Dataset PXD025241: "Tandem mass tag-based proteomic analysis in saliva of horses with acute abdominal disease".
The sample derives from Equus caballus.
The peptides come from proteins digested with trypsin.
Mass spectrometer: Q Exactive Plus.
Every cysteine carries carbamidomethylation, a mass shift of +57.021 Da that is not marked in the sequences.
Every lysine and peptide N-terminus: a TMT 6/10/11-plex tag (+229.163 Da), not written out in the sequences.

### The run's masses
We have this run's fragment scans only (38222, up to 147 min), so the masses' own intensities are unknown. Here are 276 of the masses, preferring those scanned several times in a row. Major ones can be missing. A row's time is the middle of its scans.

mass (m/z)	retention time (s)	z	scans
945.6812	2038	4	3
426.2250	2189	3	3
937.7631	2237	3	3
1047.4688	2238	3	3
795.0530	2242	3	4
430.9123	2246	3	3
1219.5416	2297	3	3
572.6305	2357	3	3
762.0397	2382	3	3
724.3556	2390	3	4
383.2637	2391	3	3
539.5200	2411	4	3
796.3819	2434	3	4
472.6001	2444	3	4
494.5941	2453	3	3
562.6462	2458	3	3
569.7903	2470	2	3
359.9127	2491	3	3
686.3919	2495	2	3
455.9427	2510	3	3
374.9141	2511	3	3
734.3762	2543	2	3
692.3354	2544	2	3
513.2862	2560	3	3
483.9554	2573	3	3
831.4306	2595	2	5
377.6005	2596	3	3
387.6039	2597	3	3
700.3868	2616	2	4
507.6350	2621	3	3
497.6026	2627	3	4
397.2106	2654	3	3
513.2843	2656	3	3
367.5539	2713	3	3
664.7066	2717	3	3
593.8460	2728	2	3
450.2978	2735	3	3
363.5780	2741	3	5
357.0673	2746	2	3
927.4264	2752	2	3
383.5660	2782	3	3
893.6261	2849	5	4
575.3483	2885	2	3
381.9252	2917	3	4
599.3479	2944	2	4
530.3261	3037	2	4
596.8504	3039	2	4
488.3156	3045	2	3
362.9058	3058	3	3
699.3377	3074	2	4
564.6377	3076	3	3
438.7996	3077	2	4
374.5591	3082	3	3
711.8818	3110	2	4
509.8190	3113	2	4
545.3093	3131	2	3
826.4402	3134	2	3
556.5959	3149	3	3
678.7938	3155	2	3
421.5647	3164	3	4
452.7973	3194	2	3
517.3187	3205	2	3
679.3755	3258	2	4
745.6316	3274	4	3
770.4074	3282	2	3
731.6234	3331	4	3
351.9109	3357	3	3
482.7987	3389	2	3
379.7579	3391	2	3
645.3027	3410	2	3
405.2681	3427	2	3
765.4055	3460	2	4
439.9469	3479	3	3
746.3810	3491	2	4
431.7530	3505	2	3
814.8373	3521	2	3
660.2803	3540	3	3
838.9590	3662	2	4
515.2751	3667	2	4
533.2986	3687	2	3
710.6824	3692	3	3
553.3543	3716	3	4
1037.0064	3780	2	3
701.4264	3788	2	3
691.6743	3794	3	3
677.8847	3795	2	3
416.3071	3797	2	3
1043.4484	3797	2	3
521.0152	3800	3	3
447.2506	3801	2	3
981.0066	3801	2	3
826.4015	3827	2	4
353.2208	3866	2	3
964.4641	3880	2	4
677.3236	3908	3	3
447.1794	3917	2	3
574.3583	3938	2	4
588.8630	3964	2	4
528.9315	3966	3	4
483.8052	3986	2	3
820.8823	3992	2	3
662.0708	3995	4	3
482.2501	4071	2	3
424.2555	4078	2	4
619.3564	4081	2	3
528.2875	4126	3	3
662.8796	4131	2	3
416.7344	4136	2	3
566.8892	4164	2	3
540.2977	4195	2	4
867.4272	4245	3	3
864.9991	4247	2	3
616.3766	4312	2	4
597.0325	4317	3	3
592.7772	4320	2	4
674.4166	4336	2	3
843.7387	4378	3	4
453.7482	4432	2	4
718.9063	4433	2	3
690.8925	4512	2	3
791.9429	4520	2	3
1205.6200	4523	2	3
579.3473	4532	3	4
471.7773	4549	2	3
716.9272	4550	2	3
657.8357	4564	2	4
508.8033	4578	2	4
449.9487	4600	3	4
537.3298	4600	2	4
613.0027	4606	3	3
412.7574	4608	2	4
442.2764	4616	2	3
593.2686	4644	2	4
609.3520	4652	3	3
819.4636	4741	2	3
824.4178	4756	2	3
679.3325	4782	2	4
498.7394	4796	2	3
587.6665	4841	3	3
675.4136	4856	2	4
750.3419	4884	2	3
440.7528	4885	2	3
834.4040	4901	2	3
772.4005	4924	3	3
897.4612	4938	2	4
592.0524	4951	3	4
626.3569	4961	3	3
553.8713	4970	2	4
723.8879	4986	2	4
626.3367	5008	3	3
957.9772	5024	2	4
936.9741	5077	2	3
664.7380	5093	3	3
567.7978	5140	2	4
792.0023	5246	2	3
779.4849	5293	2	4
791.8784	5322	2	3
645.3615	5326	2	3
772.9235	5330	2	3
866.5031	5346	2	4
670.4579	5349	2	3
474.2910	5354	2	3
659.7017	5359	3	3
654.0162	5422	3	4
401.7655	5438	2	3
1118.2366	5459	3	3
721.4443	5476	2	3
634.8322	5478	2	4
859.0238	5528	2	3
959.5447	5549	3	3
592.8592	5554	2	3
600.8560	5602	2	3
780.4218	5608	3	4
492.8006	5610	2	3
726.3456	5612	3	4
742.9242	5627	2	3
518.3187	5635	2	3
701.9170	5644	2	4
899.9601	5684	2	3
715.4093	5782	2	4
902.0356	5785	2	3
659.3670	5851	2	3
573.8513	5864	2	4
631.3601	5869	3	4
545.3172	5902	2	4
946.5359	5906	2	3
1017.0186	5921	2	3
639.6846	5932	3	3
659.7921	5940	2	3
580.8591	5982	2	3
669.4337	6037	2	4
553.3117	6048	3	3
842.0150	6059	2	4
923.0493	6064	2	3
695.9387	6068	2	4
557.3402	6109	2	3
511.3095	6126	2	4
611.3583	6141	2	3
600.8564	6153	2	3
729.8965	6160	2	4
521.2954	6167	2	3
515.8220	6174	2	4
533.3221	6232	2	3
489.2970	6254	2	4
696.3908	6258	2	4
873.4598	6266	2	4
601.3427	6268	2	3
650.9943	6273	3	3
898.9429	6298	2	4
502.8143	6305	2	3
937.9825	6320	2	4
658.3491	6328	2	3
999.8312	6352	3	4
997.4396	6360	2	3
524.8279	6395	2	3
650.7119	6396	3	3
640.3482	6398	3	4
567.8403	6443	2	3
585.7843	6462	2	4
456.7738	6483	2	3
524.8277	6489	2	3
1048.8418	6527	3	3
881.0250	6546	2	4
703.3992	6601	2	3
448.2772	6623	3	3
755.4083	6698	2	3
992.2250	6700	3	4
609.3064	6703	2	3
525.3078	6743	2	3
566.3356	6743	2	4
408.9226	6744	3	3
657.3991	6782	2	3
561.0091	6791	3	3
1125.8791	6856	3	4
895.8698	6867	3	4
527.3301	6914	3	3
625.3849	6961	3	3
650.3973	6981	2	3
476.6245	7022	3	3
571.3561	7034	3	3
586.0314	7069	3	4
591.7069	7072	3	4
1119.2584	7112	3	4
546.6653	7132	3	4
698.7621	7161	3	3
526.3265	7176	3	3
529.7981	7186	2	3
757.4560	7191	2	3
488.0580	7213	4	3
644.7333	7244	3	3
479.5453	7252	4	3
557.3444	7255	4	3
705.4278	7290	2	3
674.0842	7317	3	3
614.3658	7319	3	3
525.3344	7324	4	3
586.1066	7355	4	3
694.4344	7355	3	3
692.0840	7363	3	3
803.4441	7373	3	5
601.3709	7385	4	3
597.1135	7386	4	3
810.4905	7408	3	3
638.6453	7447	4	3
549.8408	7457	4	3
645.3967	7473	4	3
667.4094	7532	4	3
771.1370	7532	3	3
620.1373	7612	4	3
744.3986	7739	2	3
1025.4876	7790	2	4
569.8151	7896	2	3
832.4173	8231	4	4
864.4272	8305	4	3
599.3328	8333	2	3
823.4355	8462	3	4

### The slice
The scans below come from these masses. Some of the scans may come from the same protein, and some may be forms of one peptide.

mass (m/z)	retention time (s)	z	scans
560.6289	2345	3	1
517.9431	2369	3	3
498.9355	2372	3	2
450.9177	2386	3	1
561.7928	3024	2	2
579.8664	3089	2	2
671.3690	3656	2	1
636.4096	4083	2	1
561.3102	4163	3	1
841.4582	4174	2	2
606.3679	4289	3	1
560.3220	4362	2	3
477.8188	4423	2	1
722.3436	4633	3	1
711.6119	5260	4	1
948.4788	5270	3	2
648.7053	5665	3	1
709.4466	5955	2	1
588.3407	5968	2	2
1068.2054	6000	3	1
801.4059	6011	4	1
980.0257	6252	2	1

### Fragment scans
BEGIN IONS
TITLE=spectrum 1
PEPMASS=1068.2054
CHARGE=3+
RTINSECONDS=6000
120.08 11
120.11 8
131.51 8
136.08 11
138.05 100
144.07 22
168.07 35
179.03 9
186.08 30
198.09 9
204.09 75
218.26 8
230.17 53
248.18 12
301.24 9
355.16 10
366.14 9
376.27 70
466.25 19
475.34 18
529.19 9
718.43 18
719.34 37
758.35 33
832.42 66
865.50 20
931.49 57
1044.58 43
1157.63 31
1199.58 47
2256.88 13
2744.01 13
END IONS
What each peak is:
376.27 → y1
475.34 → y2
718.43 → y4
865.50 → y5
1199.58 → y8
719.34 → b5
832.42 → b6
931.49 → b7
1044.58 → b8
120.08 → Imm-F
230.17 → cleaved tag
Candidate: TDGSEIVLLTDGEDNTISSCFNEVK selected as M+1
Confidence: good
From: Calcium-activated chloride channel regulator 1 (CLCA1, Q2TU62)

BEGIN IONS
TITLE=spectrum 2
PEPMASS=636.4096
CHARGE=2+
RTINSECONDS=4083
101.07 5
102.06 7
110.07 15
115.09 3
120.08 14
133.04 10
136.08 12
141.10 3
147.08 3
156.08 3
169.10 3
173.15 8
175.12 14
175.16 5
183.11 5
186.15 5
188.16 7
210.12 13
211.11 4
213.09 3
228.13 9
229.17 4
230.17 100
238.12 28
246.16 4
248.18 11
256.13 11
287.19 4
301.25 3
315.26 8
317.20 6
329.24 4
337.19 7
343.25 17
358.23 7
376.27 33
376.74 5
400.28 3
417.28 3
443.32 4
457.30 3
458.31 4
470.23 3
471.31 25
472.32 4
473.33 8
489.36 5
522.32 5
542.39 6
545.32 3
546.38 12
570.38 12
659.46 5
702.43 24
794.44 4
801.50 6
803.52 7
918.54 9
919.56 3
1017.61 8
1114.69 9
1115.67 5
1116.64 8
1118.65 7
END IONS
What each peak is:
376.27 → y1
702.43 → y5
801.50 → y6
343.25 → b1
471.31 → b2
570.38 → b3
315.26 → a1
542.39 → a3
238.12 → internal-PGT-H2O
256.13 → internal-PGT
101.07 → Imm-Q
230.17 → cleaved tag
Candidate: LQVPGTAK
Confidence: good
From: Calcium-activated chloride channel regulator 1 (CLCA1, Q2TU62)

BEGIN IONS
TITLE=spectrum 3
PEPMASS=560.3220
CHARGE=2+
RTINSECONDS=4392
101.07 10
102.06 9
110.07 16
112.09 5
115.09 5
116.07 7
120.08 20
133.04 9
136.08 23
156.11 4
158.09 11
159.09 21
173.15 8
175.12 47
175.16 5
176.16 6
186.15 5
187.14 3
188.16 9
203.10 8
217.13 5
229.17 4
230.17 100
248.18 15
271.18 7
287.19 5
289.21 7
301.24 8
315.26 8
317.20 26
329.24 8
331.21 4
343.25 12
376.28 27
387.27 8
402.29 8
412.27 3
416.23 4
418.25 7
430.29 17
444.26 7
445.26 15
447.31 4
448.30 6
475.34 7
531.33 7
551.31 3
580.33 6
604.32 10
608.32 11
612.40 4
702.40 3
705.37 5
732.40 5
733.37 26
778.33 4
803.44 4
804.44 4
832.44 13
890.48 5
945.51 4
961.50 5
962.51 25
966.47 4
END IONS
What each peak is:
175.12 → y1
387.27 → y3
702.40 → y5
803.44 → y6
317.20 → b1
418.25 → b2
604.32 → b3
733.37 → b4
832.44 → b5
158.09 → y1-NH3
271.18 → y2-NH3
289.21 → a1
705.37 → a4
804.44 → a5
102.06 → Imm-E
112.09 → Imm-R-NH3
159.09 → Imm-W
230.17 → cleaved tag
Candidate: STWEVIR
Confidence: firm
From: Calcium-activated chloride channel regulator 1 (CLCA1, Q2TU62)

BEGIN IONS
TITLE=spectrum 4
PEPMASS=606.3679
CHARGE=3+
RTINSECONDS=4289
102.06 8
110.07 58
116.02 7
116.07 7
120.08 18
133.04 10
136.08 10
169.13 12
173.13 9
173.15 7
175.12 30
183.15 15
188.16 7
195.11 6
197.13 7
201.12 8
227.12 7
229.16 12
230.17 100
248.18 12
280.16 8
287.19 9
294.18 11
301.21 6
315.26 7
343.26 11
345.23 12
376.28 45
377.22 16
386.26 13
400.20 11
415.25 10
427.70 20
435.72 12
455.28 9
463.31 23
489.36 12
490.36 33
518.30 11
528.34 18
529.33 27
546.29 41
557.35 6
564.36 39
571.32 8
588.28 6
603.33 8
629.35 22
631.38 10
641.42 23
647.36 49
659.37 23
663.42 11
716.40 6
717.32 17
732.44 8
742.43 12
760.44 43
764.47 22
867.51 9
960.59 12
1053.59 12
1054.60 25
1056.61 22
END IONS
What each peak is:
376.28 → y1
463.31 → y2
564.36 → y3
663.42 → y4
764.47 → y5
960.59 → y7
529.33 → y8++
301.21 → b1
647.36 → b5
760.44 → b6
629.35 → b5-H2O
742.43 → b6-H2O
732.44 → a6
294.18 → internal-PPV
230.17 → cleaved tag
Candidate: ASSATLPPVTVTSK
Confidence: good
From: Calcium-activated chloride channel regulator 1 (CLCA1, Q2TU62)

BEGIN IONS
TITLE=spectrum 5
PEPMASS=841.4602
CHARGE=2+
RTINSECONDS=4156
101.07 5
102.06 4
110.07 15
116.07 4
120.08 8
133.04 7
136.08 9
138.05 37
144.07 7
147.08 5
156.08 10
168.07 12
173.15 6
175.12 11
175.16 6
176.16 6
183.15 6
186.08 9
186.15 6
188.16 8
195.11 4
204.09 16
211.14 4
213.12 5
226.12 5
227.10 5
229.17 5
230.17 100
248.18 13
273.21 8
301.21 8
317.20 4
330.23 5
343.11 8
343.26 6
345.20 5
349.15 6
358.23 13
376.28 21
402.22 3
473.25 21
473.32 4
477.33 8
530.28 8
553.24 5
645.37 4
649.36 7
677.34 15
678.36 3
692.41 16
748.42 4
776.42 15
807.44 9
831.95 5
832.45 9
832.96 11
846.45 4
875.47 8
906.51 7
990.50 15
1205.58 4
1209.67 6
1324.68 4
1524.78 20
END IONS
What each peak is:
376.28 → y1
477.33 → y2
692.41 → y4
807.44 → y5
906.51 → y6
1209.67 → y9
1324.68 → y10
358.23 → b1
473.25 → b2
530.28 → b3
677.34 → b4
776.42 → b5
875.47 → b6
990.50 → b7
330.23 → a1
748.42 → a5
832.45 → prec-H2O++
101.07 → Imm-Q
120.08 → Imm-F
230.17 → cleaved tag
Candidate: QDGFVVDTNTK
Confidence: firm
From: Calcium-activated chloride channel regulator 1 (CLCA1, Q2TU62)

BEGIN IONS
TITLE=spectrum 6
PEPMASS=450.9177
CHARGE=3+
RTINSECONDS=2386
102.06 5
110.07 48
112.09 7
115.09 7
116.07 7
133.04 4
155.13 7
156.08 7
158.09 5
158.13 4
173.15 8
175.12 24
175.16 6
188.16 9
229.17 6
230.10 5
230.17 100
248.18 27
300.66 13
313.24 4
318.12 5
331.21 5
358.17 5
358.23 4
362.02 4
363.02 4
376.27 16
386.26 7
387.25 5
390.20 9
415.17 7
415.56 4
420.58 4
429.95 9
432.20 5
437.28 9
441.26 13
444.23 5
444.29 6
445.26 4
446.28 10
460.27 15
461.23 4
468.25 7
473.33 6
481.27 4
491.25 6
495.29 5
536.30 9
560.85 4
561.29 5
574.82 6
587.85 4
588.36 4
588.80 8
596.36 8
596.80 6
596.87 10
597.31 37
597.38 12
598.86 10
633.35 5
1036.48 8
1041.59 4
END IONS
What each peak is:
175.12 → y1
432.20 → y3
481.27 → y6++
390.20 → b1
461.23 → b2
460.27 → b4++
588.80 → b6++
158.09 → y1-NH3
318.12 → y2-NH3
415.17 → y3-NH3
112.09 → Imm-R-NH3
133.04 → Imm-C(cam)
230.17 → cleaved tag
Candidate: CATKPCR
Confidence: tentative
From: Calcium-activated chloride channel regulator 1 (CLCA1, Q2TU62), if the peptide is right

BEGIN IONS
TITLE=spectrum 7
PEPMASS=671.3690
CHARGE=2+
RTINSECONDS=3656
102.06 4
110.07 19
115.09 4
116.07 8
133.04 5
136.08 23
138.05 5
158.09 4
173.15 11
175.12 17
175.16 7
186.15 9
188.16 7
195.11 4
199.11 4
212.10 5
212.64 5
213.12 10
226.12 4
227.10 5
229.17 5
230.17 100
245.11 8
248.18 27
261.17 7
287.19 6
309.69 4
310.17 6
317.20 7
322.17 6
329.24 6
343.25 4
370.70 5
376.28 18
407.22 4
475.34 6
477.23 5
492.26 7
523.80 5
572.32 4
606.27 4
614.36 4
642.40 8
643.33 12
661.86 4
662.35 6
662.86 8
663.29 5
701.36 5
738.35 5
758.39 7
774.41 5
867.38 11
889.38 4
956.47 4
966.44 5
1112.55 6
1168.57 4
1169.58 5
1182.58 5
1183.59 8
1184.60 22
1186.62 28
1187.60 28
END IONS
What each peak is:
376.28 → y1
475.34 → y2
317.20 → b1
477.23 → b2
738.35 → b4
867.38 → b5
966.44 → b6
662.35 → prec-H2O++
662.86 → prec-NH3++
102.06 → Imm-E
133.04 → Imm-C(cam)
230.17 → cleaved tag
Candidate: SCFNEVK
Confidence: fair
From: Calcium-activated chloride channel regulator 1 (CLCA1, Q2TU62), if the peptide is right

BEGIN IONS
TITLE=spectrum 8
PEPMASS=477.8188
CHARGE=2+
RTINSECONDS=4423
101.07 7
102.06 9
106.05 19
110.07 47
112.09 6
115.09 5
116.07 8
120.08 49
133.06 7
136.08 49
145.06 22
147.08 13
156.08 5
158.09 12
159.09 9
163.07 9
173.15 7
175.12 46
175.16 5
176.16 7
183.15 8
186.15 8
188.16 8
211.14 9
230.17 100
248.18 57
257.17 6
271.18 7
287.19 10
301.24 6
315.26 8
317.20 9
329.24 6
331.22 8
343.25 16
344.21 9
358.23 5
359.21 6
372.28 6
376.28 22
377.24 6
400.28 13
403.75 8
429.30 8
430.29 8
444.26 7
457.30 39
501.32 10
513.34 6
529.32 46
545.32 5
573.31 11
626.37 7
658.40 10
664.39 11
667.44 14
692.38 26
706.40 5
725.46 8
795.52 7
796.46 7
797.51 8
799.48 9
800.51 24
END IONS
What each peak is:
175.12 → y1
287.19 → b1
344.21 → b2
457.30 → b3
667.44 → b5
158.09 → y1-NH3
271.18 → y2-NH3
429.30 → a3
112.09 → Imm-R-NH3
230.17 → cleaved tag
Candidate: GGLPILR
Confidence: good
From: Calcium-activated chloride channel regulator 1 (CLCA1, Q2TU62)

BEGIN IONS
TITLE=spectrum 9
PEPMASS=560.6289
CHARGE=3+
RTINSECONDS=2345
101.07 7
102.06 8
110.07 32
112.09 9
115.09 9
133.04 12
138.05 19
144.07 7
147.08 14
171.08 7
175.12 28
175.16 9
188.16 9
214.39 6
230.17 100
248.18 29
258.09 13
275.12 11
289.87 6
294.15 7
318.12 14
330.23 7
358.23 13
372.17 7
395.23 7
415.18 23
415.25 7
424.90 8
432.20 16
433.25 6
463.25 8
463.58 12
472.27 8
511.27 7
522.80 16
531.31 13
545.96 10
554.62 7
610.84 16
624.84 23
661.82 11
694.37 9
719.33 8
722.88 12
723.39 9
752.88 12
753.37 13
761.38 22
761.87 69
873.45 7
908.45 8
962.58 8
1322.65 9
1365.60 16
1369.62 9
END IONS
What each peak is:
175.12 → y1
432.20 → y3
395.23 → y4++
1322.65 → y10
661.82 → y10++
358.23 → b1
415.25 → b2
472.27 → b3
719.33 → b5
624.84 → b8++
318.12 → y2-NH3
415.18 → y3-NH3
330.23 → a1
554.62 → prec-H2O+++
101.07 → Imm-Q
112.09 → Imm-R-NH3
133.04 → Imm-C(cam)
230.17 → cleaved tag
Candidate: QGGSCATKPCR
Confidence: firm
From: Calcium-activated chloride channel regulator 1 (CLCA1, Q2TU62)

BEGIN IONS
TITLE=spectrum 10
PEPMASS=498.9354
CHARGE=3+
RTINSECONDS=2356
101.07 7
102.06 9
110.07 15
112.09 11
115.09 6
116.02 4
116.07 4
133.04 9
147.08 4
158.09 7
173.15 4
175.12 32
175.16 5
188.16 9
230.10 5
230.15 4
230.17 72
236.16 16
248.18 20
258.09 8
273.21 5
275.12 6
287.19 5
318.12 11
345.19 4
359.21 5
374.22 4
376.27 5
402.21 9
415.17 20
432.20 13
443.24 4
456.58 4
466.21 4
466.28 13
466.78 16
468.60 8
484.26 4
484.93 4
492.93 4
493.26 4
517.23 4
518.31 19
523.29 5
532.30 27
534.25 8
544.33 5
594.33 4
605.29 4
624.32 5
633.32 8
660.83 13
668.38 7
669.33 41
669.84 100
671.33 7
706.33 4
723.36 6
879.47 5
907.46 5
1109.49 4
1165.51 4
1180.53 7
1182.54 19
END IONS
Against scan 9, this peptide measures about 185.08 Da lighter. Recurring here: that scan's y1 and y3. Shifted by that mass, divided by the ion's charge: that scan's b3 to 287.19 (b1 here), b5 to 534.25 (b3 here), b8++ to 532.30 (b6++ here).
What each peak is:
175.12 → y1
432.20 → y3
287.19 → b1
374.22 → b2
534.25 → b3
605.29 → b4
706.33 → b5
532.30 → b6++
660.83 → b8++
158.09 → y1-NH3
318.12 → y2-NH3
415.17 → y3-NH3
523.29 → b6-H2O++
492.93 → prec-H2O+++
493.26 → prec-NH3+++
112.09 → Imm-R-NH3
133.04 → Imm-C(cam)
230.17 → cleaved tag
Candidate: GSCATKPCR
Confidence: firm
From: Calcium-activated chloride channel regulator 1 (CLCA1, Q2TU62)

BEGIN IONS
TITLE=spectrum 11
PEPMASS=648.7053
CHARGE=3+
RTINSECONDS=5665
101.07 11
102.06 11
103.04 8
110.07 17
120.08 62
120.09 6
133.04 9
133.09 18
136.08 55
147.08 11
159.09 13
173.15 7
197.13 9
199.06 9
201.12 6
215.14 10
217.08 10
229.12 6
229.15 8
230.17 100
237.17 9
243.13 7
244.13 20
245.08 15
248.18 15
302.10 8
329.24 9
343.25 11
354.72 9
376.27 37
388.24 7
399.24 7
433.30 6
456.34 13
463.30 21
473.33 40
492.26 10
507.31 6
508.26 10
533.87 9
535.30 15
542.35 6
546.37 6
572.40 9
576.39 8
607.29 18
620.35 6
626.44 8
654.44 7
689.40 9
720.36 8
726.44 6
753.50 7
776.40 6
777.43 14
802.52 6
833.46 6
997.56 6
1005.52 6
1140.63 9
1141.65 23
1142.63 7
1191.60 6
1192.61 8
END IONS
What each peak is:
376.27 → y1
463.30 → y2
576.39 → y3
726.44 → b6
997.56 → b9
102.06 → Imm-E
230.17 → cleaved tag
Candidate: ALGPSAAAELEELSK
Confidence: tentative
From: Calcium-activated chloride channel regulator 1 (CLCA1, Q2TU62), if the peptide is right

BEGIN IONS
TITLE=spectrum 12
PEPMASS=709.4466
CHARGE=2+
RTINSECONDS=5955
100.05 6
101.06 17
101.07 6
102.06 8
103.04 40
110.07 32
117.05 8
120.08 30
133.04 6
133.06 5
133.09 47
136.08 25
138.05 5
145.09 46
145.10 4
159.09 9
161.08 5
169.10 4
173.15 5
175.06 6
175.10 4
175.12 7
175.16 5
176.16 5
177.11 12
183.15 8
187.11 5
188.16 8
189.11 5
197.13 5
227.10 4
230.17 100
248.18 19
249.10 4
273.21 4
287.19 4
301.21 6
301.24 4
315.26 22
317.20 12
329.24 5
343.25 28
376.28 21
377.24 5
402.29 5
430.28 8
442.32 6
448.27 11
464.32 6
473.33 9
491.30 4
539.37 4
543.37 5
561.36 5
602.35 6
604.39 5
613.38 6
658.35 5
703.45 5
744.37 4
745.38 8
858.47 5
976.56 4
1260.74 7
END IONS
What each peak is:
376.28 → y1
491.30 → y2
604.39 → y3
703.45 → y4
976.56 → y6
343.25 → b1
442.32 → b2
602.35 → b3
315.26 → a1
133.04 → Imm-C(cam)
230.17 → cleaved tag
Candidate: IVCLVLDK
Confidence: good
From: Calcium-activated chloride channel regulator 1 (CLCA1, Q2TU62)

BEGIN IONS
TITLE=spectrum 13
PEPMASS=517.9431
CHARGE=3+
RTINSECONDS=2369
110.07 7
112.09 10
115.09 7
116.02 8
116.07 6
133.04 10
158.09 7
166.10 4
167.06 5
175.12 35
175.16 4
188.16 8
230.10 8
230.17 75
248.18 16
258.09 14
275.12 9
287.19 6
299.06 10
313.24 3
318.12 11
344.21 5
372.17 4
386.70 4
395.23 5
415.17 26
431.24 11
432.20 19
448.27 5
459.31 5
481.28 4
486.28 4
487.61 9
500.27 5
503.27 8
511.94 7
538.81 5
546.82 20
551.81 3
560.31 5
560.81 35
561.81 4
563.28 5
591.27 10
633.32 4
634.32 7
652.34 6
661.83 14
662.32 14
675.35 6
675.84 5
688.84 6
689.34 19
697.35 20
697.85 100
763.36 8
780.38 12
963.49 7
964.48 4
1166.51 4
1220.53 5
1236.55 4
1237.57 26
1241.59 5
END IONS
Compared with scan 10, this peptide measures about 57.02 Da heavier. Shared peaks include that scan's b1, y1 and y3. Shifted by that mass, divided by the ion's charge: that scan's b2 to 431.24 (b3 here), b3 to 591.27 (b4 here), b4 to 662.32 (b5 here), b5 to 763.36 (b6 here), b6++ to 560.81 (b7++ here).
What each peak is:
175.12 → y1
432.20 → y3
395.23 → y4++
481.28 → y6++
633.32 → y9++
287.19 → b1
344.21 → b2
431.24 → b3
591.27 → b4
662.32 → b5
763.36 → b6
560.81 → b7++
158.09 → y1-NH3
318.12 → y2-NH3
415.17 → y3-NH3
551.81 → b7-H2O++
563.28 → a4
634.32 → a5
511.94 → prec-H2O+++
112.09 → Imm-R-NH3
133.04 → Imm-C(cam)
230.17 → cleaved tag
Candidate: GGSCATKPCR
Confidence: firm
From: Calcium-activated chloride channel regulator 1 (CLCA1, Q2TU62)

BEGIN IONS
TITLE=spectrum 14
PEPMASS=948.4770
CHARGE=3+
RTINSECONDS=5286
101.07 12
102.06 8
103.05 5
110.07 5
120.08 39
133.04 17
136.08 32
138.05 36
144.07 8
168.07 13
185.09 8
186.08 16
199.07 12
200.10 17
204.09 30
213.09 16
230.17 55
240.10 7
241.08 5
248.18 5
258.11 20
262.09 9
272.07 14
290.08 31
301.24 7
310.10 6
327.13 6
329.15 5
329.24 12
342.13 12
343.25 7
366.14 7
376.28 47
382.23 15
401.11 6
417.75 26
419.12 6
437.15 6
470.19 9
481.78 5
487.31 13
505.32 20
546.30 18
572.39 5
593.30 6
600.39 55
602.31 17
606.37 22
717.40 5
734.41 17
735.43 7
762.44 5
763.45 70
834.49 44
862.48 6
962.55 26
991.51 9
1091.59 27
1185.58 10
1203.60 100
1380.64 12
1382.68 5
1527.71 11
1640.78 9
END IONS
What each peak is:
376.28 → y1
505.32 → y2
606.37 → y3
734.41 → y4
862.48 → y5
1203.60 → y8
602.31 → y8++
329.24 → b1
487.31 → b3
600.39 → b4
763.45 → b5
834.49 → b6
962.55 → b7
1091.59 → b8
717.40 → y4-NH3
1185.58 → y8-H2O
593.30 → y8-H2O++
301.24 → a1
572.39 → a4
185.09 → internal-PD-CO
200.10 → internal-AQ
213.09 → internal-PD
240.10 → internal-QE-H2O
258.11 → internal-QE
262.09 → internal-EC-CO
272.07 → internal-EC-H2O
290.08 → internal-EC
329.15 → internal-AQE
342.13 → internal-PDE
401.11 → internal-ECE-H2O
419.12 → internal-ECE
437.15 → internal-CEF
470.19 → internal-PDEQ
101.07 → Imm-Q
102.06 → Imm-E
120.08 → Imm-F
133.04 → Imm-C(cam)
136.08 → Imm-Y
230.17 → cleaved tag
Candidate: VTGLYAQECEFIPDEQQTEK
Confidence: firm
From: Calcium-activated chloride channel regulator 1 (CLCA1, Q2TU62)

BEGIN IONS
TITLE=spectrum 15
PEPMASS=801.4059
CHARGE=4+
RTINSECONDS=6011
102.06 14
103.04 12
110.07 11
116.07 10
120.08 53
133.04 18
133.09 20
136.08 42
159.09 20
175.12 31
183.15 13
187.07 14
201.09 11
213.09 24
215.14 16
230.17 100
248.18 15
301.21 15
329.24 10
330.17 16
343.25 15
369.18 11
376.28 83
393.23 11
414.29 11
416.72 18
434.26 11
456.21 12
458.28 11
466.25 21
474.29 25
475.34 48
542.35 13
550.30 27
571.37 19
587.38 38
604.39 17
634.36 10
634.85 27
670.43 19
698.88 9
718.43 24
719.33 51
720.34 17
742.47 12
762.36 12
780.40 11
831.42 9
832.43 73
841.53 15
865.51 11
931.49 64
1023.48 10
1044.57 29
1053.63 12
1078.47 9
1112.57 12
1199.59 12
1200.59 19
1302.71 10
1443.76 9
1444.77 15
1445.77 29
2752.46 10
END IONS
What each peak is:
376.28 → y1
475.34 → y2
604.39 → y3
718.43 → y4
865.51 → y5
1112.57 → y7
1199.59 → y8
832.43 → b6
931.49 → b7
1044.57 → b8
330.17 → internal-SEI
102.06 → Imm-E
120.08 → Imm-F
133.04 → Imm-C(cam)
230.17 → cleaved tag
1200.59 → y8 13C
Candidate: TDGSEIVLLTDGEDNTISSCFNEVK selected as M+1
Confidence: good
From: Calcium-activated chloride channel regulator 1 (CLCA1, Q2TU62)

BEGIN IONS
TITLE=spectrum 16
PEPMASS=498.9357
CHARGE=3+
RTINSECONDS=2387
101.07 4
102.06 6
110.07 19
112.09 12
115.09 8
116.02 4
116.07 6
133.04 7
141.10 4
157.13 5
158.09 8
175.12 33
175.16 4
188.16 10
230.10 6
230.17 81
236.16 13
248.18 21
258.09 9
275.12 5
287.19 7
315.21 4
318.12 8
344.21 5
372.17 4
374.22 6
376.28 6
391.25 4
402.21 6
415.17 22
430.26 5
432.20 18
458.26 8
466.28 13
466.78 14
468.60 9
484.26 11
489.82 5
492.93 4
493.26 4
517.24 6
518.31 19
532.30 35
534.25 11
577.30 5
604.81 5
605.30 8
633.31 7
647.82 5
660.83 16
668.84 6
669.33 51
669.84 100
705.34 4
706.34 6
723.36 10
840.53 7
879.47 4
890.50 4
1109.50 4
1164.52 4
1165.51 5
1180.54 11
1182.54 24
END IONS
Same precursor as scan 10. Recurring here: that scan's b1, b2, b3, b4, b5, b6++, y1 and y3.
What each peak is:
175.12 → y1
432.20 → y3
890.50 → y5
604.81 → y8++
287.19 → b1
374.22 → b2
534.25 → b3
605.30 → b4
706.34 → b5
532.30 → b6++
158.09 → y1-NH3
318.12 → y2-NH3
415.17 → y3-NH3
577.30 → a4
493.26 → prec-NH3+++
112.09 → Imm-R-NH3
133.04 → Imm-C(cam)
230.17 → cleaved tag
Candidate: GSCATKPCR
Confidence: firm
From: Calcium-activated chloride channel regulator 1 (CLCA1, Q2TU62)

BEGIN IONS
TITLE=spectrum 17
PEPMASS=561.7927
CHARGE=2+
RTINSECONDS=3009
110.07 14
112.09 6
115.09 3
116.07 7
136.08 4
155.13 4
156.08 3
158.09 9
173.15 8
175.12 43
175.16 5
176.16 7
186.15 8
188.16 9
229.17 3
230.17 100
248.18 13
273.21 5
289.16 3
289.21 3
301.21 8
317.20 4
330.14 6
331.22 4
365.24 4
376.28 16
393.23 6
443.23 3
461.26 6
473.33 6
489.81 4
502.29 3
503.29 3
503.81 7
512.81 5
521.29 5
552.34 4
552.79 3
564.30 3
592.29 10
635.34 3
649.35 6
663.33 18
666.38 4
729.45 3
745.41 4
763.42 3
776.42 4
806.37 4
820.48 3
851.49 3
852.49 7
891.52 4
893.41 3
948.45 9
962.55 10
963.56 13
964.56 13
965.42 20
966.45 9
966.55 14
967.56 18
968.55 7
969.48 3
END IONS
What each peak is:
175.12 → y1
317.20 → b1
461.26 → b3
592.29 → b4
663.33 → b5
776.42 → b6
158.09 → y1-NH3
330.14 → y3-NH3
443.23 → y4-NH3
289.21 → a1
564.30 → a4
635.34 → a5
552.79 → prec-H2O++
112.09 → Imm-R-NH3
230.17 → cleaved tag
Candidate: SGSMAIGDR
Confidence: firm
From: Calcium-activated chloride channel regulator 1 (CLCA1, Q2TU62)

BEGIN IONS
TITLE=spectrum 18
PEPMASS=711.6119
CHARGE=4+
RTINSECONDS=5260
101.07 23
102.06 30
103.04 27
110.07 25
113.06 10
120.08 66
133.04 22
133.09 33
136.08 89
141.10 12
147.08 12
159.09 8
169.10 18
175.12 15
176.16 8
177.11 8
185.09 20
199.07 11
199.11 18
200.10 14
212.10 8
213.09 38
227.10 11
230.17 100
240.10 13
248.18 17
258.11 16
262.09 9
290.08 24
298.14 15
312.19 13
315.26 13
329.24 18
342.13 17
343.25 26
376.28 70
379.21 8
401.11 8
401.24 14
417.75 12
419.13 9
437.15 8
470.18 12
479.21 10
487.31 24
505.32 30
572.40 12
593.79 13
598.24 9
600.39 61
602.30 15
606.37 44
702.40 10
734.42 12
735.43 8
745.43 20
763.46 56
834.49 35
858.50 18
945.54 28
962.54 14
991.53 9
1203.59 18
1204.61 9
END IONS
The same neutral mass as scan 14, in a different charge state and at about the same time. Recurring here: that scan's b6, b7, y1, y2, y3, y4, y8 and y8++.
What each peak is:
376.28 → y1
505.32 → y2
606.37 → y3
734.42 → y4
991.53 → y6
1203.59 → y8
602.30 → y8++
329.24 → b1
487.31 → b3
600.39 → b4
763.46 → b5
834.49 → b6
962.54 → b7
593.79 → y8-NH3++
945.54 → b7-NH3
572.40 → a4
185.09 → internal-PD-CO
200.10 → internal-AQ
213.09 → internal-PD
240.10 → internal-QE-H2O
258.11 → internal-QE
262.09 → internal-EC-CO
290.08 → internal-EC
342.13 → internal-PDE
437.15 → internal-CEF
470.18 → internal-PDEQ
598.24 → internal-PDEQQ
101.07 → Imm-Q
102.06 → Imm-E
120.08 → Imm-F
133.04 → Imm-C(cam)
136.08 → Imm-Y
230.17 → cleaved tag
Candidate: VTGLYAQECEFIPDEQQTEK
Confidence: firm
From: Calcium-activated chloride channel regulator 1 (CLCA1, Q2TU62)

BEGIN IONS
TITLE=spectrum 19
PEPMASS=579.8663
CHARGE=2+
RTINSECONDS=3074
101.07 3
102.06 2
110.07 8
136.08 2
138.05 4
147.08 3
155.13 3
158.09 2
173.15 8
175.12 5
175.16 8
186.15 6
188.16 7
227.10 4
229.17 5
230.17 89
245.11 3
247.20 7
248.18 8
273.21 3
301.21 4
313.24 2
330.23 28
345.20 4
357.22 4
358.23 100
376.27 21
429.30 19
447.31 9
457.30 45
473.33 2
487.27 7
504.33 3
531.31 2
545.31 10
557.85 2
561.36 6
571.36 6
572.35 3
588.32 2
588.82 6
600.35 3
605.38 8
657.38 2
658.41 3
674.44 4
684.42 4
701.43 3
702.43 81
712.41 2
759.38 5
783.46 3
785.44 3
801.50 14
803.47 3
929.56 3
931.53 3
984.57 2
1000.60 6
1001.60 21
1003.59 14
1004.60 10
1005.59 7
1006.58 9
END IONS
Compared with scan 2, this peptide measures about 113.09 Da lighter. The peaks in common include scan 2's y1, y5 and y6. Shifted by that mass: scan 2's b2 to 358.23 (b1 here), b3 to 457.30 (b2 here).
What each peak is:
376.27 → y1
447.31 → y2
605.38 → y4
702.43 → y5
801.50 → y6
358.23 → b1
457.30 → b2
712.41 → b5
783.46 → b6
684.42 → y5-H2O
330.23 → a1
429.30 → a2
571.36 → prec-NH3++
101.07 → Imm-Q
230.17 → cleaved tag
Candidate: QVPGTAK
Confidence: good
From: Calcium-activated chloride channel regulator 1 (CLCA1, Q2TU62)

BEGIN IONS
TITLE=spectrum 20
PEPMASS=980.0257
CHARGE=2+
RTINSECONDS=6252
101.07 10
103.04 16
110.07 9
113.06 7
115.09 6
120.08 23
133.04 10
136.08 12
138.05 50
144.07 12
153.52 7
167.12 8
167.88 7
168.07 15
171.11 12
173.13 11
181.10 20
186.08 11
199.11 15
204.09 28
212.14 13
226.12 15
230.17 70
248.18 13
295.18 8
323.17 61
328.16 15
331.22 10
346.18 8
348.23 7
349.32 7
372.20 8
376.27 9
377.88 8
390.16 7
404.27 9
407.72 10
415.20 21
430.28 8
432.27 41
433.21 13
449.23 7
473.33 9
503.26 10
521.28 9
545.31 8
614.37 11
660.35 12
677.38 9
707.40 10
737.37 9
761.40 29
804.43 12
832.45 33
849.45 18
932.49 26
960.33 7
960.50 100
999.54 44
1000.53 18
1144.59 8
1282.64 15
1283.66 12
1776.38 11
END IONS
What each peak is:
677.38 → y6
999.54 → y9
331.22 → b1
432.27 → b2
660.35 → b4
761.40 → b5
832.45 → b6
960.50 → b7
1282.64 → b10
404.27 → a2
323.17 → internal-QPP
433.21 → internal-PTFS
101.07 → Imm-Q
120.08 → Imm-F
230.17 → cleaved tag
Candidate: TTPMTAQPPQPTFSLL
Confidence: fair
From: Calcium-activated chloride channel regulator 1 (CLCA1, Q2TU62), if the peptide is right

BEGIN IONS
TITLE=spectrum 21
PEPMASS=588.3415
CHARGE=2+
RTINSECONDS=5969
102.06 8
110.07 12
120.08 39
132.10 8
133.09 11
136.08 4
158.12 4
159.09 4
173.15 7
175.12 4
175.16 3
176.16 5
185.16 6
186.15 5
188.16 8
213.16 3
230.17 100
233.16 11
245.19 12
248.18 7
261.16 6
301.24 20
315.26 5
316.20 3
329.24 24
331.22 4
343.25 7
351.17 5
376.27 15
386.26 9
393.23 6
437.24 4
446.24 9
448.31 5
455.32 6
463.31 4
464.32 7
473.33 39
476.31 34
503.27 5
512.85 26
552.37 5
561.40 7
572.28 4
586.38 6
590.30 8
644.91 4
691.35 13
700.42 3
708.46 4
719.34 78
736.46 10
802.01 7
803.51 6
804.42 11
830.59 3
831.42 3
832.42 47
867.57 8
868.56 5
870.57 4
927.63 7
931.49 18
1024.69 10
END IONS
What each peak is:
132.10 → y1
245.19 → y2
586.38 → y5
331.22 → b1
446.24 → b2
503.27 → b3
590.30 → b4
719.34 → b5
832.42 → b6
931.49 → b7
572.28 → b4-H2O
691.35 → a5
102.06 → Imm-E
230.17 → cleaved tag
Candidate: TDGSEIVLL
Confidence: firm
From: Calcium-activated chloride channel regulator 1 (CLCA1, Q2TU62)

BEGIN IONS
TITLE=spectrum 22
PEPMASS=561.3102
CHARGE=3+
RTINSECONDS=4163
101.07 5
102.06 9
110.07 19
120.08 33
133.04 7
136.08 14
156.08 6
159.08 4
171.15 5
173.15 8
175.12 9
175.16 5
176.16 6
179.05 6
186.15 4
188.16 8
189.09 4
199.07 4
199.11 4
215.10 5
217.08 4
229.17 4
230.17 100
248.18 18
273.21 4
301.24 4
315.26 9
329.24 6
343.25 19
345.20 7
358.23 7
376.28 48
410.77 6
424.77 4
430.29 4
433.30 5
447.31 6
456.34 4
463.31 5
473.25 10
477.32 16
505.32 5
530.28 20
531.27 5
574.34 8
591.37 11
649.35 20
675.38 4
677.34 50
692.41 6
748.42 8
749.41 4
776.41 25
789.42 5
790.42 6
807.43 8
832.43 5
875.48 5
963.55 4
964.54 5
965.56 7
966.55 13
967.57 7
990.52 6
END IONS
Same neutral mass as scan 5, in a different charge state and at about the same time. Recurring here: scan 5's b4, b5, b6, b7, y1, y2, y4 and y5.
What each peak is:
376.28 → y1
477.32 → y2
591.37 → y3
692.41 → y4
807.43 → y5
358.23 → b1
473.25 → b2
530.28 → b3
677.34 → b4
776.41 → b5
875.48 → b6
990.52 → b7
574.34 → y3-NH3
675.38 → y4-NH3
790.42 → y5-NH3
649.35 → a4
748.42 → a5
101.07 → Imm-Q
120.08 → Imm-F
230.17 → cleaved tag
Candidate: QDGFVVDTNTK
Confidence: firm
From: Calcium-activated chloride channel regulator 1 (CLCA1, Q2TU62)

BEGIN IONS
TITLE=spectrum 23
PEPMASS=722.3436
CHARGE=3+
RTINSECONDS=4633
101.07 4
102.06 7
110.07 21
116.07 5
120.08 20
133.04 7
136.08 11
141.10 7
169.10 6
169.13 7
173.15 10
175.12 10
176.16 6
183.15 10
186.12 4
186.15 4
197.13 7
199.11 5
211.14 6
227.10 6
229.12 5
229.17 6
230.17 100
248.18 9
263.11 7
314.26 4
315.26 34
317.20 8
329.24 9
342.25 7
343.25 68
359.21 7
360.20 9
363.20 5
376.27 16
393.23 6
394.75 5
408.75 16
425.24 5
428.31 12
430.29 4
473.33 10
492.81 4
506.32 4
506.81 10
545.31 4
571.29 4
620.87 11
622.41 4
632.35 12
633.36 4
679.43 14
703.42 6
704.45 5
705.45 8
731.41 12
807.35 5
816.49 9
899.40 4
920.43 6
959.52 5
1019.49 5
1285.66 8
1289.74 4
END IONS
What each peak is:
175.12 → y1
899.40 → y7
317.20 → b1
430.29 → b2
545.31 → b3
632.35 → b4
731.41 → b5
959.52 → b7
703.42 → a5
102.06 → Imm-E
110.07 → Imm-H
120.08 → Imm-F
133.04 → Imm-C(cam)
230.17 → cleaved tag
Candidate: SIDSVVEFCTEENHNR
Confidence: fair
From: Calcium-activated chloride channel regulator 1 (CLCA1, Q2TU62), if the peptide is right

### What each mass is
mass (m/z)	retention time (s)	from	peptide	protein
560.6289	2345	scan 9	QGGSCATKPCR	CLCA1
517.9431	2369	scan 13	GGSCATKPCR	CLCA1
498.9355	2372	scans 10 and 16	GSCATKPCR	CLCA1
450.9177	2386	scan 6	CATKPCR (only a guess)	CLCA1, if the peptide is right
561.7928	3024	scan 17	SGSMAIGDR	CLCA1
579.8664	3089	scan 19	QVPGTAK	CLCA1
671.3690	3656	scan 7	SCFNEVK (uncertain)	CLCA1, if the peptide is right
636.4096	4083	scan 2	LQVPGTAK	CLCA1
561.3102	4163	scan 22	QDGFVVDTNTK	CLCA1
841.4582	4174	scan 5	QDGFVVDTNTK	CLCA1
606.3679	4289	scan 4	ASSATLPPVTVTSK	CLCA1
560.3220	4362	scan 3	STWEVIR	CLCA1
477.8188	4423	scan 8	GGLPILR	CLCA1
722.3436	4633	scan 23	SIDSVVEFCTEENHNR (uncertain)	CLCA1, if the peptide is right
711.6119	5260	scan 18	VTGLYAQECEFIPDEQQTEK	CLCA1
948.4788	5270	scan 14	VTGLYAQECEFIPDEQQTEK	CLCA1
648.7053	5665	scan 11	ALGPSAAAELEELSK (uncertain)	CLCA1, if the peptide is right
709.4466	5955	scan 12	IVCLVLDK	CLCA1
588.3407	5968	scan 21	TDGSEIVLL	CLCA1
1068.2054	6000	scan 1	TDGSEIVLLTDGEDNTISSCFNEVK selected as M+1	CLCA1
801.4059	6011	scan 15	TDGSEIVLLTDGEDNTISSCFNEVK selected as M+1	CLCA1
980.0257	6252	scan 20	TTPMTAQPPQPTFSLL (uncertain)	CLCA1, if the peptide is right

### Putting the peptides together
- Scans 1, 2, 3, 4, 5, 8, 9, 10, 12, 13, 14, 15, 16, 17, 18, 19, 21 and 22: 14 peptides of Calcium-activated chloride channel regulator 1 (CLCA1, Q2TU62). These scans cover residues 201-211, 215-234, 271-277, 306-322, 402-426, 539-549, 553-560, 583-596 and 617-623 of its 913 residues. Scans 6, 7, 11, 20 and 23 may belong here too.